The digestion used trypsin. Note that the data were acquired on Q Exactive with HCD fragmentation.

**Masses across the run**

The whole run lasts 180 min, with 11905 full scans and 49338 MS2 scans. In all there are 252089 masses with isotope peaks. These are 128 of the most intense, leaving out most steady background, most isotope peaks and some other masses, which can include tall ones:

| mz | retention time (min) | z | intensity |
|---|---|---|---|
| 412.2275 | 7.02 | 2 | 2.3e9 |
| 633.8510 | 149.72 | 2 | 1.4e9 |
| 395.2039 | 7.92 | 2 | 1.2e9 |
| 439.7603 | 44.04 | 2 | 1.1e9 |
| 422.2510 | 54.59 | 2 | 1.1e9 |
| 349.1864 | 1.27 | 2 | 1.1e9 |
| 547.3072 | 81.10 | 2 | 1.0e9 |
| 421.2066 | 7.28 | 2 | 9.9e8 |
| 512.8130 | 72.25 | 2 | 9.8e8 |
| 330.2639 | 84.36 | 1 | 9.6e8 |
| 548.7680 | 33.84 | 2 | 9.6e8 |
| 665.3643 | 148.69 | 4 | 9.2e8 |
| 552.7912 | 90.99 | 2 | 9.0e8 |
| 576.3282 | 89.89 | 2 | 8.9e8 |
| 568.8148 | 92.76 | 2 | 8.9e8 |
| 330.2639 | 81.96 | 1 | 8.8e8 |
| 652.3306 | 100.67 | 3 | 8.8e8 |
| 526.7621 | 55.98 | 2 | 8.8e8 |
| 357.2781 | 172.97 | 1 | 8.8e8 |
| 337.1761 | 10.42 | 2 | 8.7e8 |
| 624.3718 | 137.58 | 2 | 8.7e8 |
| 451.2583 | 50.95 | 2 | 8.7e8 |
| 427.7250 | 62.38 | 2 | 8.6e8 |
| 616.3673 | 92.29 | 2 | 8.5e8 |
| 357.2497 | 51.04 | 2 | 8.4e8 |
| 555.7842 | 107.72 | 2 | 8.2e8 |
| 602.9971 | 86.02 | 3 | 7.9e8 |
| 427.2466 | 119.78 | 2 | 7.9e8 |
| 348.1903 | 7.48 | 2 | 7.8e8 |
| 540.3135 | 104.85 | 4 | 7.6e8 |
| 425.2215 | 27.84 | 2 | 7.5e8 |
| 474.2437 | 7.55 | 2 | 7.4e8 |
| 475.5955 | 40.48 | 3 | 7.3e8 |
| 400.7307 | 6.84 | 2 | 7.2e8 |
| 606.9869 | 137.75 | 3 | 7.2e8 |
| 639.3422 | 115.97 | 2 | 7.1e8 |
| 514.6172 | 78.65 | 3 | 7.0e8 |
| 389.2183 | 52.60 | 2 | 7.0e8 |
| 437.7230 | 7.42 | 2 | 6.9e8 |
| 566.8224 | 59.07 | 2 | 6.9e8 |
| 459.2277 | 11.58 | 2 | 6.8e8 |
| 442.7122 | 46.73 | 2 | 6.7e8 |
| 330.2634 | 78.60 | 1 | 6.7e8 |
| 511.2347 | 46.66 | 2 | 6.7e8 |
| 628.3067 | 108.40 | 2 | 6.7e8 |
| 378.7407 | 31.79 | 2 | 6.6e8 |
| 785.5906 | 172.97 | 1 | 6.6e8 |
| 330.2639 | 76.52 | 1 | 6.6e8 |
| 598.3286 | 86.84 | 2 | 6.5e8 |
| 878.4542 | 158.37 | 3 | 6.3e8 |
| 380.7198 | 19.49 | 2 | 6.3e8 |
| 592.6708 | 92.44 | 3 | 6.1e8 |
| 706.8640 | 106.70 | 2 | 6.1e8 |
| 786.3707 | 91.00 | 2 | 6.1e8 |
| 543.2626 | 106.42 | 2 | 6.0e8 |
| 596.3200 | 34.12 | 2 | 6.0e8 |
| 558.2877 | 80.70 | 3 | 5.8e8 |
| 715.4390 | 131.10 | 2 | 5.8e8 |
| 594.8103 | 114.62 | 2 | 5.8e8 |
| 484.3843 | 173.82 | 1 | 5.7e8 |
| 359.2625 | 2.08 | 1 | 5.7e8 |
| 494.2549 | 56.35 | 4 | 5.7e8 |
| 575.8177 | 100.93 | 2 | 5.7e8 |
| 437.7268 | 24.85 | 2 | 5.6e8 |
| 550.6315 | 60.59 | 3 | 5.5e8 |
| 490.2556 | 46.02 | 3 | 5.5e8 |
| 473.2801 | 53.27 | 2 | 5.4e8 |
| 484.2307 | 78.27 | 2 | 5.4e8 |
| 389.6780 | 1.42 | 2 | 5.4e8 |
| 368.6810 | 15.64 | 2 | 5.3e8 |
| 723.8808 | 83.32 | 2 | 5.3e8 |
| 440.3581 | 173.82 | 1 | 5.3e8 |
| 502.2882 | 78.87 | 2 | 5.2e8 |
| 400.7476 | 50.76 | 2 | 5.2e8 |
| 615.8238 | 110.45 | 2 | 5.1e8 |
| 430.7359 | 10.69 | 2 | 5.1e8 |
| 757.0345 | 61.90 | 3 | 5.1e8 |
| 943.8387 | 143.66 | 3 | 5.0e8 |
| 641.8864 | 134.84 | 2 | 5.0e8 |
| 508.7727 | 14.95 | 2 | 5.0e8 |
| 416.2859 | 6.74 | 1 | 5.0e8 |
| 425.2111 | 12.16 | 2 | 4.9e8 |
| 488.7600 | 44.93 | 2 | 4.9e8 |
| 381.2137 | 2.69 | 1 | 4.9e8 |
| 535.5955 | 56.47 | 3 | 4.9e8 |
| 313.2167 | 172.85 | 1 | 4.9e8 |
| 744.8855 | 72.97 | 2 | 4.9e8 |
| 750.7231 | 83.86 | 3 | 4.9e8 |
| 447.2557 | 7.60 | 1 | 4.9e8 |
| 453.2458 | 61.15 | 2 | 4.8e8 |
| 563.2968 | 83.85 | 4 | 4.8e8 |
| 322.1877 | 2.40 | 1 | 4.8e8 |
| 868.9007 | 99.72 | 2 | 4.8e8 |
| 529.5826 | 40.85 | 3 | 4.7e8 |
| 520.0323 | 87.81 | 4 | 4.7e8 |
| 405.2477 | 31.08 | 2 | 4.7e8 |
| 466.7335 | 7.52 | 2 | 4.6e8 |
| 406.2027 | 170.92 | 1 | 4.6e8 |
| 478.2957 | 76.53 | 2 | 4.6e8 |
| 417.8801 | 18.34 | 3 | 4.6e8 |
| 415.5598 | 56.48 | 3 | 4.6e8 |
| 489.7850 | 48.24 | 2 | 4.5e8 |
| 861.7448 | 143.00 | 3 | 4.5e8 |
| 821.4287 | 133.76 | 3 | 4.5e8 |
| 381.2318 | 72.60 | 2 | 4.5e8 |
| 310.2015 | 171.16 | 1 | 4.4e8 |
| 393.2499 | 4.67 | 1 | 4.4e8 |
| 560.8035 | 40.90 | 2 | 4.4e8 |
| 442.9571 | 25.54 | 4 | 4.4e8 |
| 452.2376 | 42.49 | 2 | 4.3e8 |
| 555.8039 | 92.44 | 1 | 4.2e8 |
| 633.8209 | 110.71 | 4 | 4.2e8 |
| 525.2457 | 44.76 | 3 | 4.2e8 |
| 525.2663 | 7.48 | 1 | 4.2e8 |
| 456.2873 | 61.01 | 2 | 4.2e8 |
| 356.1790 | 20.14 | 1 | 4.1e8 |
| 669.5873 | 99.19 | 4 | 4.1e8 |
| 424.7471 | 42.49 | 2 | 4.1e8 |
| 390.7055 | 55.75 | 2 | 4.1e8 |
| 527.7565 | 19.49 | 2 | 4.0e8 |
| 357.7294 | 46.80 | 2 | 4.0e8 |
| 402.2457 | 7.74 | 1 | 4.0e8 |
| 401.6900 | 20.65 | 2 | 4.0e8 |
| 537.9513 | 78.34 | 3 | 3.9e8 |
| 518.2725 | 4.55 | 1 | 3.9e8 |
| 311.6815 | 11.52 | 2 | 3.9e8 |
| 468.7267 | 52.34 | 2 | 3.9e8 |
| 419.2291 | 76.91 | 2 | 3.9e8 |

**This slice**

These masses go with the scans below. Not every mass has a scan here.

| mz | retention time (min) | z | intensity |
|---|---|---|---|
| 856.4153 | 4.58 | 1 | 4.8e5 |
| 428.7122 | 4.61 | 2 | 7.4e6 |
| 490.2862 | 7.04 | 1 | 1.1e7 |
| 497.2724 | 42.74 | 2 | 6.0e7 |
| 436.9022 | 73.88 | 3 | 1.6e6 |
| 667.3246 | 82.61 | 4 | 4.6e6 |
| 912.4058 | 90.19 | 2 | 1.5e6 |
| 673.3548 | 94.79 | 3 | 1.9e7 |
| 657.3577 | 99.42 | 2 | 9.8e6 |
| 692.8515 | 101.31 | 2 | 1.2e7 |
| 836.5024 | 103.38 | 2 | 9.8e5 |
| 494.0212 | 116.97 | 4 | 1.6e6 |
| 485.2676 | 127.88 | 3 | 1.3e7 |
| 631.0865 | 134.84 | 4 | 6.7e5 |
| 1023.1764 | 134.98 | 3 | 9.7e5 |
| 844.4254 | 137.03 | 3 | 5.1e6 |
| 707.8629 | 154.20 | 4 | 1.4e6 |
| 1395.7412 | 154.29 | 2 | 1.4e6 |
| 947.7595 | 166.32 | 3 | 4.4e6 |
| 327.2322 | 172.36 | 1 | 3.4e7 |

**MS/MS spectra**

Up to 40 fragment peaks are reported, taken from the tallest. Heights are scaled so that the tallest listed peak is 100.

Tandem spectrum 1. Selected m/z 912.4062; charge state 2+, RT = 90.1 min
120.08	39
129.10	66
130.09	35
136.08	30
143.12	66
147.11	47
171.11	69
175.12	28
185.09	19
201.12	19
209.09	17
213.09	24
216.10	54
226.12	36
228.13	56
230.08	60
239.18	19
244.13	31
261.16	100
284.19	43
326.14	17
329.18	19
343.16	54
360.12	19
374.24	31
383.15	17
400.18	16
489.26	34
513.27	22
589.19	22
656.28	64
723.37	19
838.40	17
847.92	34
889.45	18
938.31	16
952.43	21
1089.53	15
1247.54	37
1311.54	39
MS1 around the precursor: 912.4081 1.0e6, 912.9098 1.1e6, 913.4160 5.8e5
Best candidate: GLINDPDM(+15.99)NDSFDINK
Confidence in the match: 99%
Fragment matches:
mz,ion
120.08,immonium F
129.10,y1-H2O
130.09,y1-NH3
143.12,a2
147.11,y1
171.11,b2
185.09,DP-CO internal
213.09,DP internal
228.13,IN internal
230.08,ND internal
244.13,y2-NH3
261.16,y2
284.19,b3
343.16,IND internal
360.12,PDM(+15.99) internal
374.24,y3
489.26,y4
513.27,b5
589.19,PDM(+15.99)ND internal
656.28,y11^2
723.37,y6
838.40,y7
952.43,y8
1311.54,y11

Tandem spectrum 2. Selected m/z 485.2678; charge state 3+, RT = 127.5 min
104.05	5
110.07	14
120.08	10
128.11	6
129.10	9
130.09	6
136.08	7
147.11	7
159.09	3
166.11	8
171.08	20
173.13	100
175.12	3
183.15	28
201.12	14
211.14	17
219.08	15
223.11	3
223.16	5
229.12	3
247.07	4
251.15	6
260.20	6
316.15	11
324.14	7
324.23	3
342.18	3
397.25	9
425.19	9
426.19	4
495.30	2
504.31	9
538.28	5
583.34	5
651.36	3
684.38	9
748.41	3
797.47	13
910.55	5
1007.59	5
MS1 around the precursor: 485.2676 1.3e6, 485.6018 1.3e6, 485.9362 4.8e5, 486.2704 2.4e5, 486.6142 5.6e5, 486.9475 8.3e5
Best candidate: SLDMPLLTWHIK
Confidence in the match: 99%
Fragment matches:
mz,ion
104.05,immonium M
110.07,immonium H
129.10,y1-H2O
130.09,y1-NH3
147.11,y1
159.09,immonium W
173.13,a2
183.15,PL-CO internal
201.12,b2
211.14,PL internal
219.08,DM-CO internal
223.16,HI-CO internal
229.12,LD internal
247.07,DM internal
251.15,HI internal
260.20,y2
316.15,b3
324.14,WH internal
324.23,PLL internal
342.18,MPL internal
397.25,y3
425.19,TWH internal
495.30,y8-H2O^2
504.31,y8^2
538.28,LTWH internal
583.34,y4
684.38,y5
748.41,PLLTWH internal
797.47,y6
910.55,y7
1007.59,y8

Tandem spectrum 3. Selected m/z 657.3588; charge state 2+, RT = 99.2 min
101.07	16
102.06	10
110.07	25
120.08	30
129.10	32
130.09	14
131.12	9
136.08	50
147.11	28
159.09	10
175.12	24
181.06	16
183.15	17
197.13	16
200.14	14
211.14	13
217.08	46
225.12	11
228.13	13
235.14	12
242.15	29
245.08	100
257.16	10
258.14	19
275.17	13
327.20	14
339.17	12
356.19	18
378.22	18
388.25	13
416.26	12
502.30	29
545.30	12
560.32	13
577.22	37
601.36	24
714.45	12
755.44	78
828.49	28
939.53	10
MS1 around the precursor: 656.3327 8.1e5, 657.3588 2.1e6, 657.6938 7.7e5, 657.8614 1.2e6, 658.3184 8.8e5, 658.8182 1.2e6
Best candidate: DEIQNLVNLQK
Confidence in the match: 99%
Fragment matches:
mz,ion
101.07,immonium Q
102.06,immonium E
129.10,y1-H2O
130.09,y1-NH3
147.11,y1
217.08,a2
245.08,b2
257.16,y2-H2O
258.14,y2-NH3
275.17,y2
327.20,NLV internal
356.19,IQN internal
388.25,y3
502.30,y4
601.36,y5
714.45,y6
828.49,y7
939.53,y8-NH3

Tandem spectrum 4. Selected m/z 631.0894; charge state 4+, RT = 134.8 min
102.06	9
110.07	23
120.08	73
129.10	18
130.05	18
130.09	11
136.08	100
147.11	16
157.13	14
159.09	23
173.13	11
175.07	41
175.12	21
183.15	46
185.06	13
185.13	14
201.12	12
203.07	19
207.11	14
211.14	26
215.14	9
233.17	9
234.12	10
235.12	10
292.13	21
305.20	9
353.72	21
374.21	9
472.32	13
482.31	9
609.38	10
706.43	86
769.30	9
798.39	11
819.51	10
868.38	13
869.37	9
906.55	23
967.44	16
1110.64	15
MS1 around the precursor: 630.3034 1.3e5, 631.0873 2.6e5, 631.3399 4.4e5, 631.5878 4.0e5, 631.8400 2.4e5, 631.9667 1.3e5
Best candidate: DSGDGVTHVVPIYAGFSLPHAILR
Confidence in the match: 90%
Fragment matches:
mz,ion
110.07,immonium H
120.08,immonium F
136.08,immonium Y
157.13,AI-CO internal
173.13,VT-CO internal
175.07,a2
175.12,y1
183.15,PI-CO internal
185.06,b2-H2O
185.13,AI internal
201.12,VT internal
203.07,b2
211.14,PI internal
235.12,PH internal
292.13,YAG internal
305.20,y5^2
353.72,y6^2
374.21,PIY internal
472.32,y4
609.38,y5
706.43,y6
769.30,b8
819.51,y7
868.38,b9
906.55,y8
967.44,b10
1110.64,y10

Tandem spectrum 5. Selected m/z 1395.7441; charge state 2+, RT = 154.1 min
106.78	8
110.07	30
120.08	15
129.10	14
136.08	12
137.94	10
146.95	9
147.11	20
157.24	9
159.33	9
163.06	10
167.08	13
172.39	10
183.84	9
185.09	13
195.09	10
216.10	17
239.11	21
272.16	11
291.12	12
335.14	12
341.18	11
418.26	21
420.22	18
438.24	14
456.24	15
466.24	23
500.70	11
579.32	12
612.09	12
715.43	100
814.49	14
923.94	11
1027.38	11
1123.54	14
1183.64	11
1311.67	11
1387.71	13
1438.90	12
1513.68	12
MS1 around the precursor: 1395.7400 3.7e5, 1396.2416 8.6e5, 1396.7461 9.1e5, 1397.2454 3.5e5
Best candidate: HTNILQFNTLQGGEYLFVPSLSALK
Confidence in the match: 90%
Fragment matches:
mz,ion
110.07,immonium H
120.08,immonium F
129.10,y1-H2O
136.08,immonium Y
147.11,y1
167.08,PS-H2O internal
185.09,PS internal
216.10,TN internal
239.11,b2
272.16,LSA internal
335.14,b3-H2O
418.26,y4
456.24,PSLSA internal
466.24,b4
579.32,b5
715.43,y7
814.49,y8

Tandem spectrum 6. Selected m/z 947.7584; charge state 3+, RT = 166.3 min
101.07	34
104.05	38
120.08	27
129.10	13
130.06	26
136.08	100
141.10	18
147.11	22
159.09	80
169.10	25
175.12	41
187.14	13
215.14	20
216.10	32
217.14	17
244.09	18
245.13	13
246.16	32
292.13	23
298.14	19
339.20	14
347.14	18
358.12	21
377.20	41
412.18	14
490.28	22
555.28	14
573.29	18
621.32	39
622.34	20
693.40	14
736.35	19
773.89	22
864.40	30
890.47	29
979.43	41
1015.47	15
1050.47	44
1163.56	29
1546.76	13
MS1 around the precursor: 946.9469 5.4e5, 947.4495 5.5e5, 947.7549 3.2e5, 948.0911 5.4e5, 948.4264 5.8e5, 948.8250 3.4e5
Best candidate: LTTDAAQANEWMSQMLADQDMLMAR
Confidence in the match: 99%
Fragment matches:
mz,ion
101.07,immonium Q
104.05,immonium M
159.09,immonium W
175.12,y1
187.14,a2
215.14,b2
216.10,SQ internal
217.14,ML-CO internal
244.09,NE internal
245.13,ML internal
246.16,y2
347.14,MSQ internal
377.20,y3
490.28,y4
555.28,b6-H2O
573.29,b6
621.32,y5
736.35,y6
864.40,y7
979.43,y8
1015.47,b10
1050.47,y9
1163.56,y10

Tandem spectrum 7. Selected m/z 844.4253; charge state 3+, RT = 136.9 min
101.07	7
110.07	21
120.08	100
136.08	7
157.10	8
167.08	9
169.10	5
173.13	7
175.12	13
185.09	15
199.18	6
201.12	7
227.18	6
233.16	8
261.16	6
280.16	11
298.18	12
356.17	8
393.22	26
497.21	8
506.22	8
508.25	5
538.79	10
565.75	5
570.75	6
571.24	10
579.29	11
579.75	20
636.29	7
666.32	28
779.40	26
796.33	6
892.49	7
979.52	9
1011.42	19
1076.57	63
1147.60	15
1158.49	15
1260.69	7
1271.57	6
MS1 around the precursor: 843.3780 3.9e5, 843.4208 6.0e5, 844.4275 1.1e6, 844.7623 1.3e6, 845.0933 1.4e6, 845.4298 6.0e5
Best candidate: FAHPNNDSQFLIAPSILSADFAR
Confidence in the match: 99%
Fragment matches:
mz,ion
101.07,immonium Q
110.07,immonium H
120.08,immonium F
157.10,PS-CO internal
167.08,PS-H2O internal
169.10,AP internal
173.13,SI-CO internal
175.12,y1
185.09,PS internal
199.18,LI-CO internal
201.12,SI internal
227.18,LI internal
233.16,FL-CO internal
261.16,FL internal
280.16,PSI-H2O internal
298.18,PSI internal
356.17,b3
393.22,y3
497.21,b9-H2O^2
506.22,b9^2
508.25,y4
538.79,y10^2
570.75,b10-H2O^2
571.24,b10-NH3^2
579.29,y5
579.75,b10^2
636.29,b11^2
666.32,y6
779.40,y7
796.33,b7
892.49,y8
979.52,y9
1011.42,b9
1076.57,y10
1147.60,y11
1158.49,b10
1260.69,y12
1271.57,b11

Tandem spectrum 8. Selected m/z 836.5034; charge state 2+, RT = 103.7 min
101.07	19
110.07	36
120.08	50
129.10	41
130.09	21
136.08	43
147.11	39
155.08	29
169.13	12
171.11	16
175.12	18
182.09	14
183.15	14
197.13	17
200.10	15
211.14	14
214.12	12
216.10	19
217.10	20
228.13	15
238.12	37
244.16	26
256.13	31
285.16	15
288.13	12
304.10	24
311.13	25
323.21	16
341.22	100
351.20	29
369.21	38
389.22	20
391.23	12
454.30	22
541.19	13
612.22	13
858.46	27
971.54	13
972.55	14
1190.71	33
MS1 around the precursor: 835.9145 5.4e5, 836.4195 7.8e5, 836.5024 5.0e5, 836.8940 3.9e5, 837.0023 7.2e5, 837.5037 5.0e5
Best candidate: LPGTLPTAPVVITAPPK
Confidence in the match: 90%
Fragment matches:
mz,ion
129.10,y1-H2O
130.09,y1-NH3
147.11,y1
183.15,a2
211.14,b2
238.12,PGT-H2O internal
244.16,y2
256.13,PGT internal
323.21,y3-H2O
341.22,y3
351.20,b4-H2O
369.21,b4
1190.71,y12

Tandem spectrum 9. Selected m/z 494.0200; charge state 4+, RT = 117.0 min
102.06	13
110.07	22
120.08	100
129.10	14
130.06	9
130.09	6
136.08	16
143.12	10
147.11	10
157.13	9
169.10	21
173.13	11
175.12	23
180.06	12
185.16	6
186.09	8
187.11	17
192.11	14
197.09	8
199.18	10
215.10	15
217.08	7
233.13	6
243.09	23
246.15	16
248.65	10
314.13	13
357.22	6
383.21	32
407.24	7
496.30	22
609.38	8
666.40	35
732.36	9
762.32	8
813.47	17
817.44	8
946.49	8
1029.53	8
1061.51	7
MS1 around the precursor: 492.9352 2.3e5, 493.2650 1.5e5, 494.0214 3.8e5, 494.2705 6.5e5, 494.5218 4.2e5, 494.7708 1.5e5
Best candidate: VDSLRPYLSEFGLIHAR
Confidence in the match: 99%
Fragment matches:
mz,ion
102.06,immonium E
110.07,immonium H
120.08,immonium F
136.08,immonium Y
175.12,y1
187.11,a2
192.11,y3^2
197.09,b2-H2O
215.10,b2
217.08,SE internal
246.15,y2
248.65,y4^2
357.22,SLR internal
383.21,y3
407.24,y7^2
496.30,y4
609.38,y5
666.40,y6
813.47,y7
1029.53,y9

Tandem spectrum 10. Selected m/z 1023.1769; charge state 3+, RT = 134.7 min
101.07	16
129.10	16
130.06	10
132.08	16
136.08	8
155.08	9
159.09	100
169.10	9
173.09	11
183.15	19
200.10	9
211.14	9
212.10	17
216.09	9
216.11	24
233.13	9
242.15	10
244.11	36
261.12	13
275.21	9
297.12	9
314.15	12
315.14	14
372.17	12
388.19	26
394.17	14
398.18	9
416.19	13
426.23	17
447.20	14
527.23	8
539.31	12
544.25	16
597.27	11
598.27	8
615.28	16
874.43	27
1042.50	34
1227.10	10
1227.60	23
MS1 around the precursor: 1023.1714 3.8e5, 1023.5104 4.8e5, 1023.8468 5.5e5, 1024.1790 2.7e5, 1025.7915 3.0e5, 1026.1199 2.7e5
Best candidate: ATGWQAPISQLPYWIQGQPAPSDANDKK
Confidence in the match: 90%
Fragment matches:
mz,ion
101.07,immonium Q
129.10,y1-H2O
136.08,immonium Y
155.08,b2-H2O
159.09,immonium W
169.10,AP internal
173.09,b2
183.15,PI-CO internal
200.10,QA internal
211.14,PI internal
212.10,b3-H2O
216.11,GW-CO internal
233.13,PY-CO internal
242.15,QL internal
244.11,GW internal
261.12,PY internal
275.21,y2
314.15,QGQ internal
315.14,WQ internal
372.17,GWQ internal
388.19,a4
398.18,b4-H2O
416.19,b4
426.23,PISQ internal
447.20,PYW internal
527.23,b5-NH3
539.31,PISQL internal
544.25,b5
597.27,b6-H2O
598.27,b6-NH3
615.28,b6
874.43,y8
1042.50,y10
1227.10,y22^2
1227.60,y12

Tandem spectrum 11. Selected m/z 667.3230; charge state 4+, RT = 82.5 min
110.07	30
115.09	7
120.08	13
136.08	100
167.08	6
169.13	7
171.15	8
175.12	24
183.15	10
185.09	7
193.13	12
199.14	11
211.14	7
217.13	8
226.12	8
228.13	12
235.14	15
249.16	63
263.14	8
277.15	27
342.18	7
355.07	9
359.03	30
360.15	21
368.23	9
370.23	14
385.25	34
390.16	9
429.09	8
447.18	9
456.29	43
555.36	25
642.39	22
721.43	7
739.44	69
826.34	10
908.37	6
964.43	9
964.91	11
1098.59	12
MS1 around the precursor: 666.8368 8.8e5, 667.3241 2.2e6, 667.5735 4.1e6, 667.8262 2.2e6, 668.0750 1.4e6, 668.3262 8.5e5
Best candidate: IYVQNVDHC(+57.02)NTHSPFDPSVAPIR
Confidence in the match: 90%
Fragment matches:
mz,ion
110.07,immonium H
120.08,immonium F
136.08,immonium Y
167.08,SP-H2O internal
175.12,y1
183.15,PI-CO internal
185.09,SP internal
193.13,y3^2
211.14,PI internal
228.13,VQ internal
235.14,YV-CO internal
249.16,a2
263.14,YV internal
277.15,b2
342.18,VQN internal
360.15,PFD internal
368.23,y3-NH3
370.23,y7^2
385.25,y3
447.18,SPFD internal
456.29,y4
555.36,y5
642.39,y6
721.43,y7-H2O
739.44,y7
1098.59,y10

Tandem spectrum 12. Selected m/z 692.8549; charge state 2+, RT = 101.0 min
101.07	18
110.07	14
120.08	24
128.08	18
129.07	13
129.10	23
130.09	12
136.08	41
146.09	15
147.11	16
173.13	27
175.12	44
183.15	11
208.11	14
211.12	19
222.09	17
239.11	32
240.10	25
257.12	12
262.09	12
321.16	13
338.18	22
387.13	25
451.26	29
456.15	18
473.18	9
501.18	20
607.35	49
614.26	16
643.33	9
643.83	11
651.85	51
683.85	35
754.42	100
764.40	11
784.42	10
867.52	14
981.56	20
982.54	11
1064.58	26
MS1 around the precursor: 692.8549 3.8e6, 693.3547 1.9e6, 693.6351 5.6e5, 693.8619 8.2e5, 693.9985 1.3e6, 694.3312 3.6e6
Best candidate: QQM(+15.99)NIFGVIYR
Confidence in the match: 99%
Fragment matches:
mz,ion
101.07,a1
120.08,immonium F
136.08,immonium Y
175.12,y1
239.11,b2-H2O
240.10,b2-NH3
257.12,b2
262.09,M(+15.99)N internal
321.16,y2-NH3
338.18,y2
387.13,b3-NH3
451.26,y3
501.18,b4-NH3
607.35,y5
614.26,b5-NH3
683.85,precursor-H2O^2
754.42,y6
981.56,y8
1064.58,y9-CH4SO

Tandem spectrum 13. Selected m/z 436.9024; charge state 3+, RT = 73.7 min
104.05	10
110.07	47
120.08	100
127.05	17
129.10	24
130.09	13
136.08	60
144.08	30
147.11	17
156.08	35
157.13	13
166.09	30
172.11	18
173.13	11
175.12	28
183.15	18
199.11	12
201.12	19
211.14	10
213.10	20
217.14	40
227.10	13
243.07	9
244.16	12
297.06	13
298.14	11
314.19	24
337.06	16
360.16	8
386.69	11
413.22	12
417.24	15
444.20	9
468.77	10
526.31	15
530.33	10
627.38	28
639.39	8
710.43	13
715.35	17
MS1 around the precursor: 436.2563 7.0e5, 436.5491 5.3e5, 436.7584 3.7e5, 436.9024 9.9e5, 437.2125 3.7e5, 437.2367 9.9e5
Best candidate: GDLSPEAIITHR
Confidence in the match: 95%
Fragment matches:
mz,ion
110.07,immonium H
175.12,y1
413.22,y3
468.77,y8^2
526.31,y4
639.39,y5
710.43,y6

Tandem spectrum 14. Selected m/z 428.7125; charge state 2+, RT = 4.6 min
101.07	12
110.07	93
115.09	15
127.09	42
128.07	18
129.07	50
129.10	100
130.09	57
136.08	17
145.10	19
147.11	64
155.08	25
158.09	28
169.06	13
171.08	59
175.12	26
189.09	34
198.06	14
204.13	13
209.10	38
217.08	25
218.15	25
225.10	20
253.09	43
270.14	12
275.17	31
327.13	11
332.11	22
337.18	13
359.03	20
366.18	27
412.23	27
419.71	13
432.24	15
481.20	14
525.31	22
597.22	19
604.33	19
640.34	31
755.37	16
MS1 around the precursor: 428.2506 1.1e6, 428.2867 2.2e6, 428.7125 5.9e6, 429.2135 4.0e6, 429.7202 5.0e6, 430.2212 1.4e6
Best candidate: TDDIHAGK
Confidence in the match: 99%
Fragment matches:
mz,ion
110.07,immonium H
129.10,y1-H2O
130.09,y1-NH3
147.11,y1
189.09,a2
204.13,y2
217.08,b2
275.17,y3
332.11,b3
366.18,DIH internal
412.23,y4
419.71,precursor-H2O^2
481.20,DDIH internal
525.31,y5
640.34,y6
755.37,y7

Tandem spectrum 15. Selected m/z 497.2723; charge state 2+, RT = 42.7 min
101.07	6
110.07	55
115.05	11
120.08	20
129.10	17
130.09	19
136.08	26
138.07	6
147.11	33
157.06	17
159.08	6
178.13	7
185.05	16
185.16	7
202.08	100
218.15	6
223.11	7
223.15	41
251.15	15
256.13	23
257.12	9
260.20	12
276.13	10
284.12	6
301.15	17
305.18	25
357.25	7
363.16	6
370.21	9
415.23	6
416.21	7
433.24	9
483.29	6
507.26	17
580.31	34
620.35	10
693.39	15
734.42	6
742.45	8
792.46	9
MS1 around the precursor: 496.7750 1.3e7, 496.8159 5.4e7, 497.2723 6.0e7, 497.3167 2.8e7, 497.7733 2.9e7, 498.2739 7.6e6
Best candidate: SNVLFQSAK
Confidence in the match: 99%
Fragment matches:
mz,ion
101.07,immonium Q
120.08,immonium F
129.10,y1-H2O
130.09,y1-NH3
147.11,y1
159.08,SA internal
185.05,b2-NH3
202.08,b2
218.15,y2
276.13,FQ internal
284.12,b3-NH3
301.15,b3
305.18,y3
363.16,FQS internal
415.23,y4-H2O
416.21,y4-NH3
433.24,y4
580.31,y5
693.39,y6
792.46,y7

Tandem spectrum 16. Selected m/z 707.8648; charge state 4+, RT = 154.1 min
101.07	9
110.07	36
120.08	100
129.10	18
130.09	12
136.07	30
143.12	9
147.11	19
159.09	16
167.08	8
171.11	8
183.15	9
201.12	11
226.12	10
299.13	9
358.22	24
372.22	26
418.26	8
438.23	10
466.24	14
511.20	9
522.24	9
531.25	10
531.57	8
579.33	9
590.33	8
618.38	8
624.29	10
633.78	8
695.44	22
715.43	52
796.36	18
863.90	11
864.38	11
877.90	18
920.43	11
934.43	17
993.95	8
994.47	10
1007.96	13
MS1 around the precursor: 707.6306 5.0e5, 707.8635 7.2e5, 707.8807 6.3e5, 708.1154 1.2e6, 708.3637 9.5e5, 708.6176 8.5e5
Best candidate: HTNILQFNTLQGGEYLFVPSLSALK and a potassium ion in place of a proton (+37.956 Da), position not fixed by the fragments
Confidence in the match: 40%
Runners-up: something else (confidence 60%)
Fragment matches:
mz,ion
101.07,immonium Q
110.07,immonium H
120.08,immonium F
129.10,y1-H2O
130.09,y1-NH3
136.07,immonium Y
147.11,y1
201.12,y4-NH3^2
358.22,y7^2
418.26,y4
466.24,b4
579.33,b5
618.38,y6
715.43,y7
796.36,b14^2
877.90,b15^2
934.43,b16^2
1007.96,b17^2

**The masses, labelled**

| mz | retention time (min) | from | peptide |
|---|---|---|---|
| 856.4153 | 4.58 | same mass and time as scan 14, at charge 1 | TDDIHAGK |
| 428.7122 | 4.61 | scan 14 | TDDIHAGK |
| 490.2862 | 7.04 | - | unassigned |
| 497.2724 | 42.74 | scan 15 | SNVLFQSAK |
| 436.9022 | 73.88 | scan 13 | GDLSPEAIITHR |
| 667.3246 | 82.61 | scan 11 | IYVQNVDHC(+57.02)NTHSPFDPSVAPIR |
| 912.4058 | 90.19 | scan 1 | GLINDPDM(+15.99)NDSFDINK |
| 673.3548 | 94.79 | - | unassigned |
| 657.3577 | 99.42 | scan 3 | DEIQNLVNLQK |
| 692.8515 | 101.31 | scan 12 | QQM(+15.99)NIFGVIYR |
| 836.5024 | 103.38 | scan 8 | LPGTLPTAPVVITAPPK |
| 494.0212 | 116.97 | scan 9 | VDSLRPYLSEFGLIHAR |
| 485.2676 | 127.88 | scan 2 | SLDMPLLTWHIK |
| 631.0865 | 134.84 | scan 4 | DSGDGVTHVVPIYAGFSLPHAILR |
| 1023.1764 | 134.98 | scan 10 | ATGWQAPISQLPYWIQGQPAPSDANDKK |
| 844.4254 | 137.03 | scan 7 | FAHPNNDSQFLIAPSILSADFAR |
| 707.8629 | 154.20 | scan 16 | HTNILQFNTLQGGEYLFVPSLSALK, carrying a potassium ion in place of a proton (+37.956 Da) at an undetermined site (only a guess) |
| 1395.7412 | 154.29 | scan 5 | HTNILQFNTLQGGEYLFVPSLSALK |
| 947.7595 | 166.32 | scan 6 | LTTDAAQANEWMSQMLADQDMLMAR |
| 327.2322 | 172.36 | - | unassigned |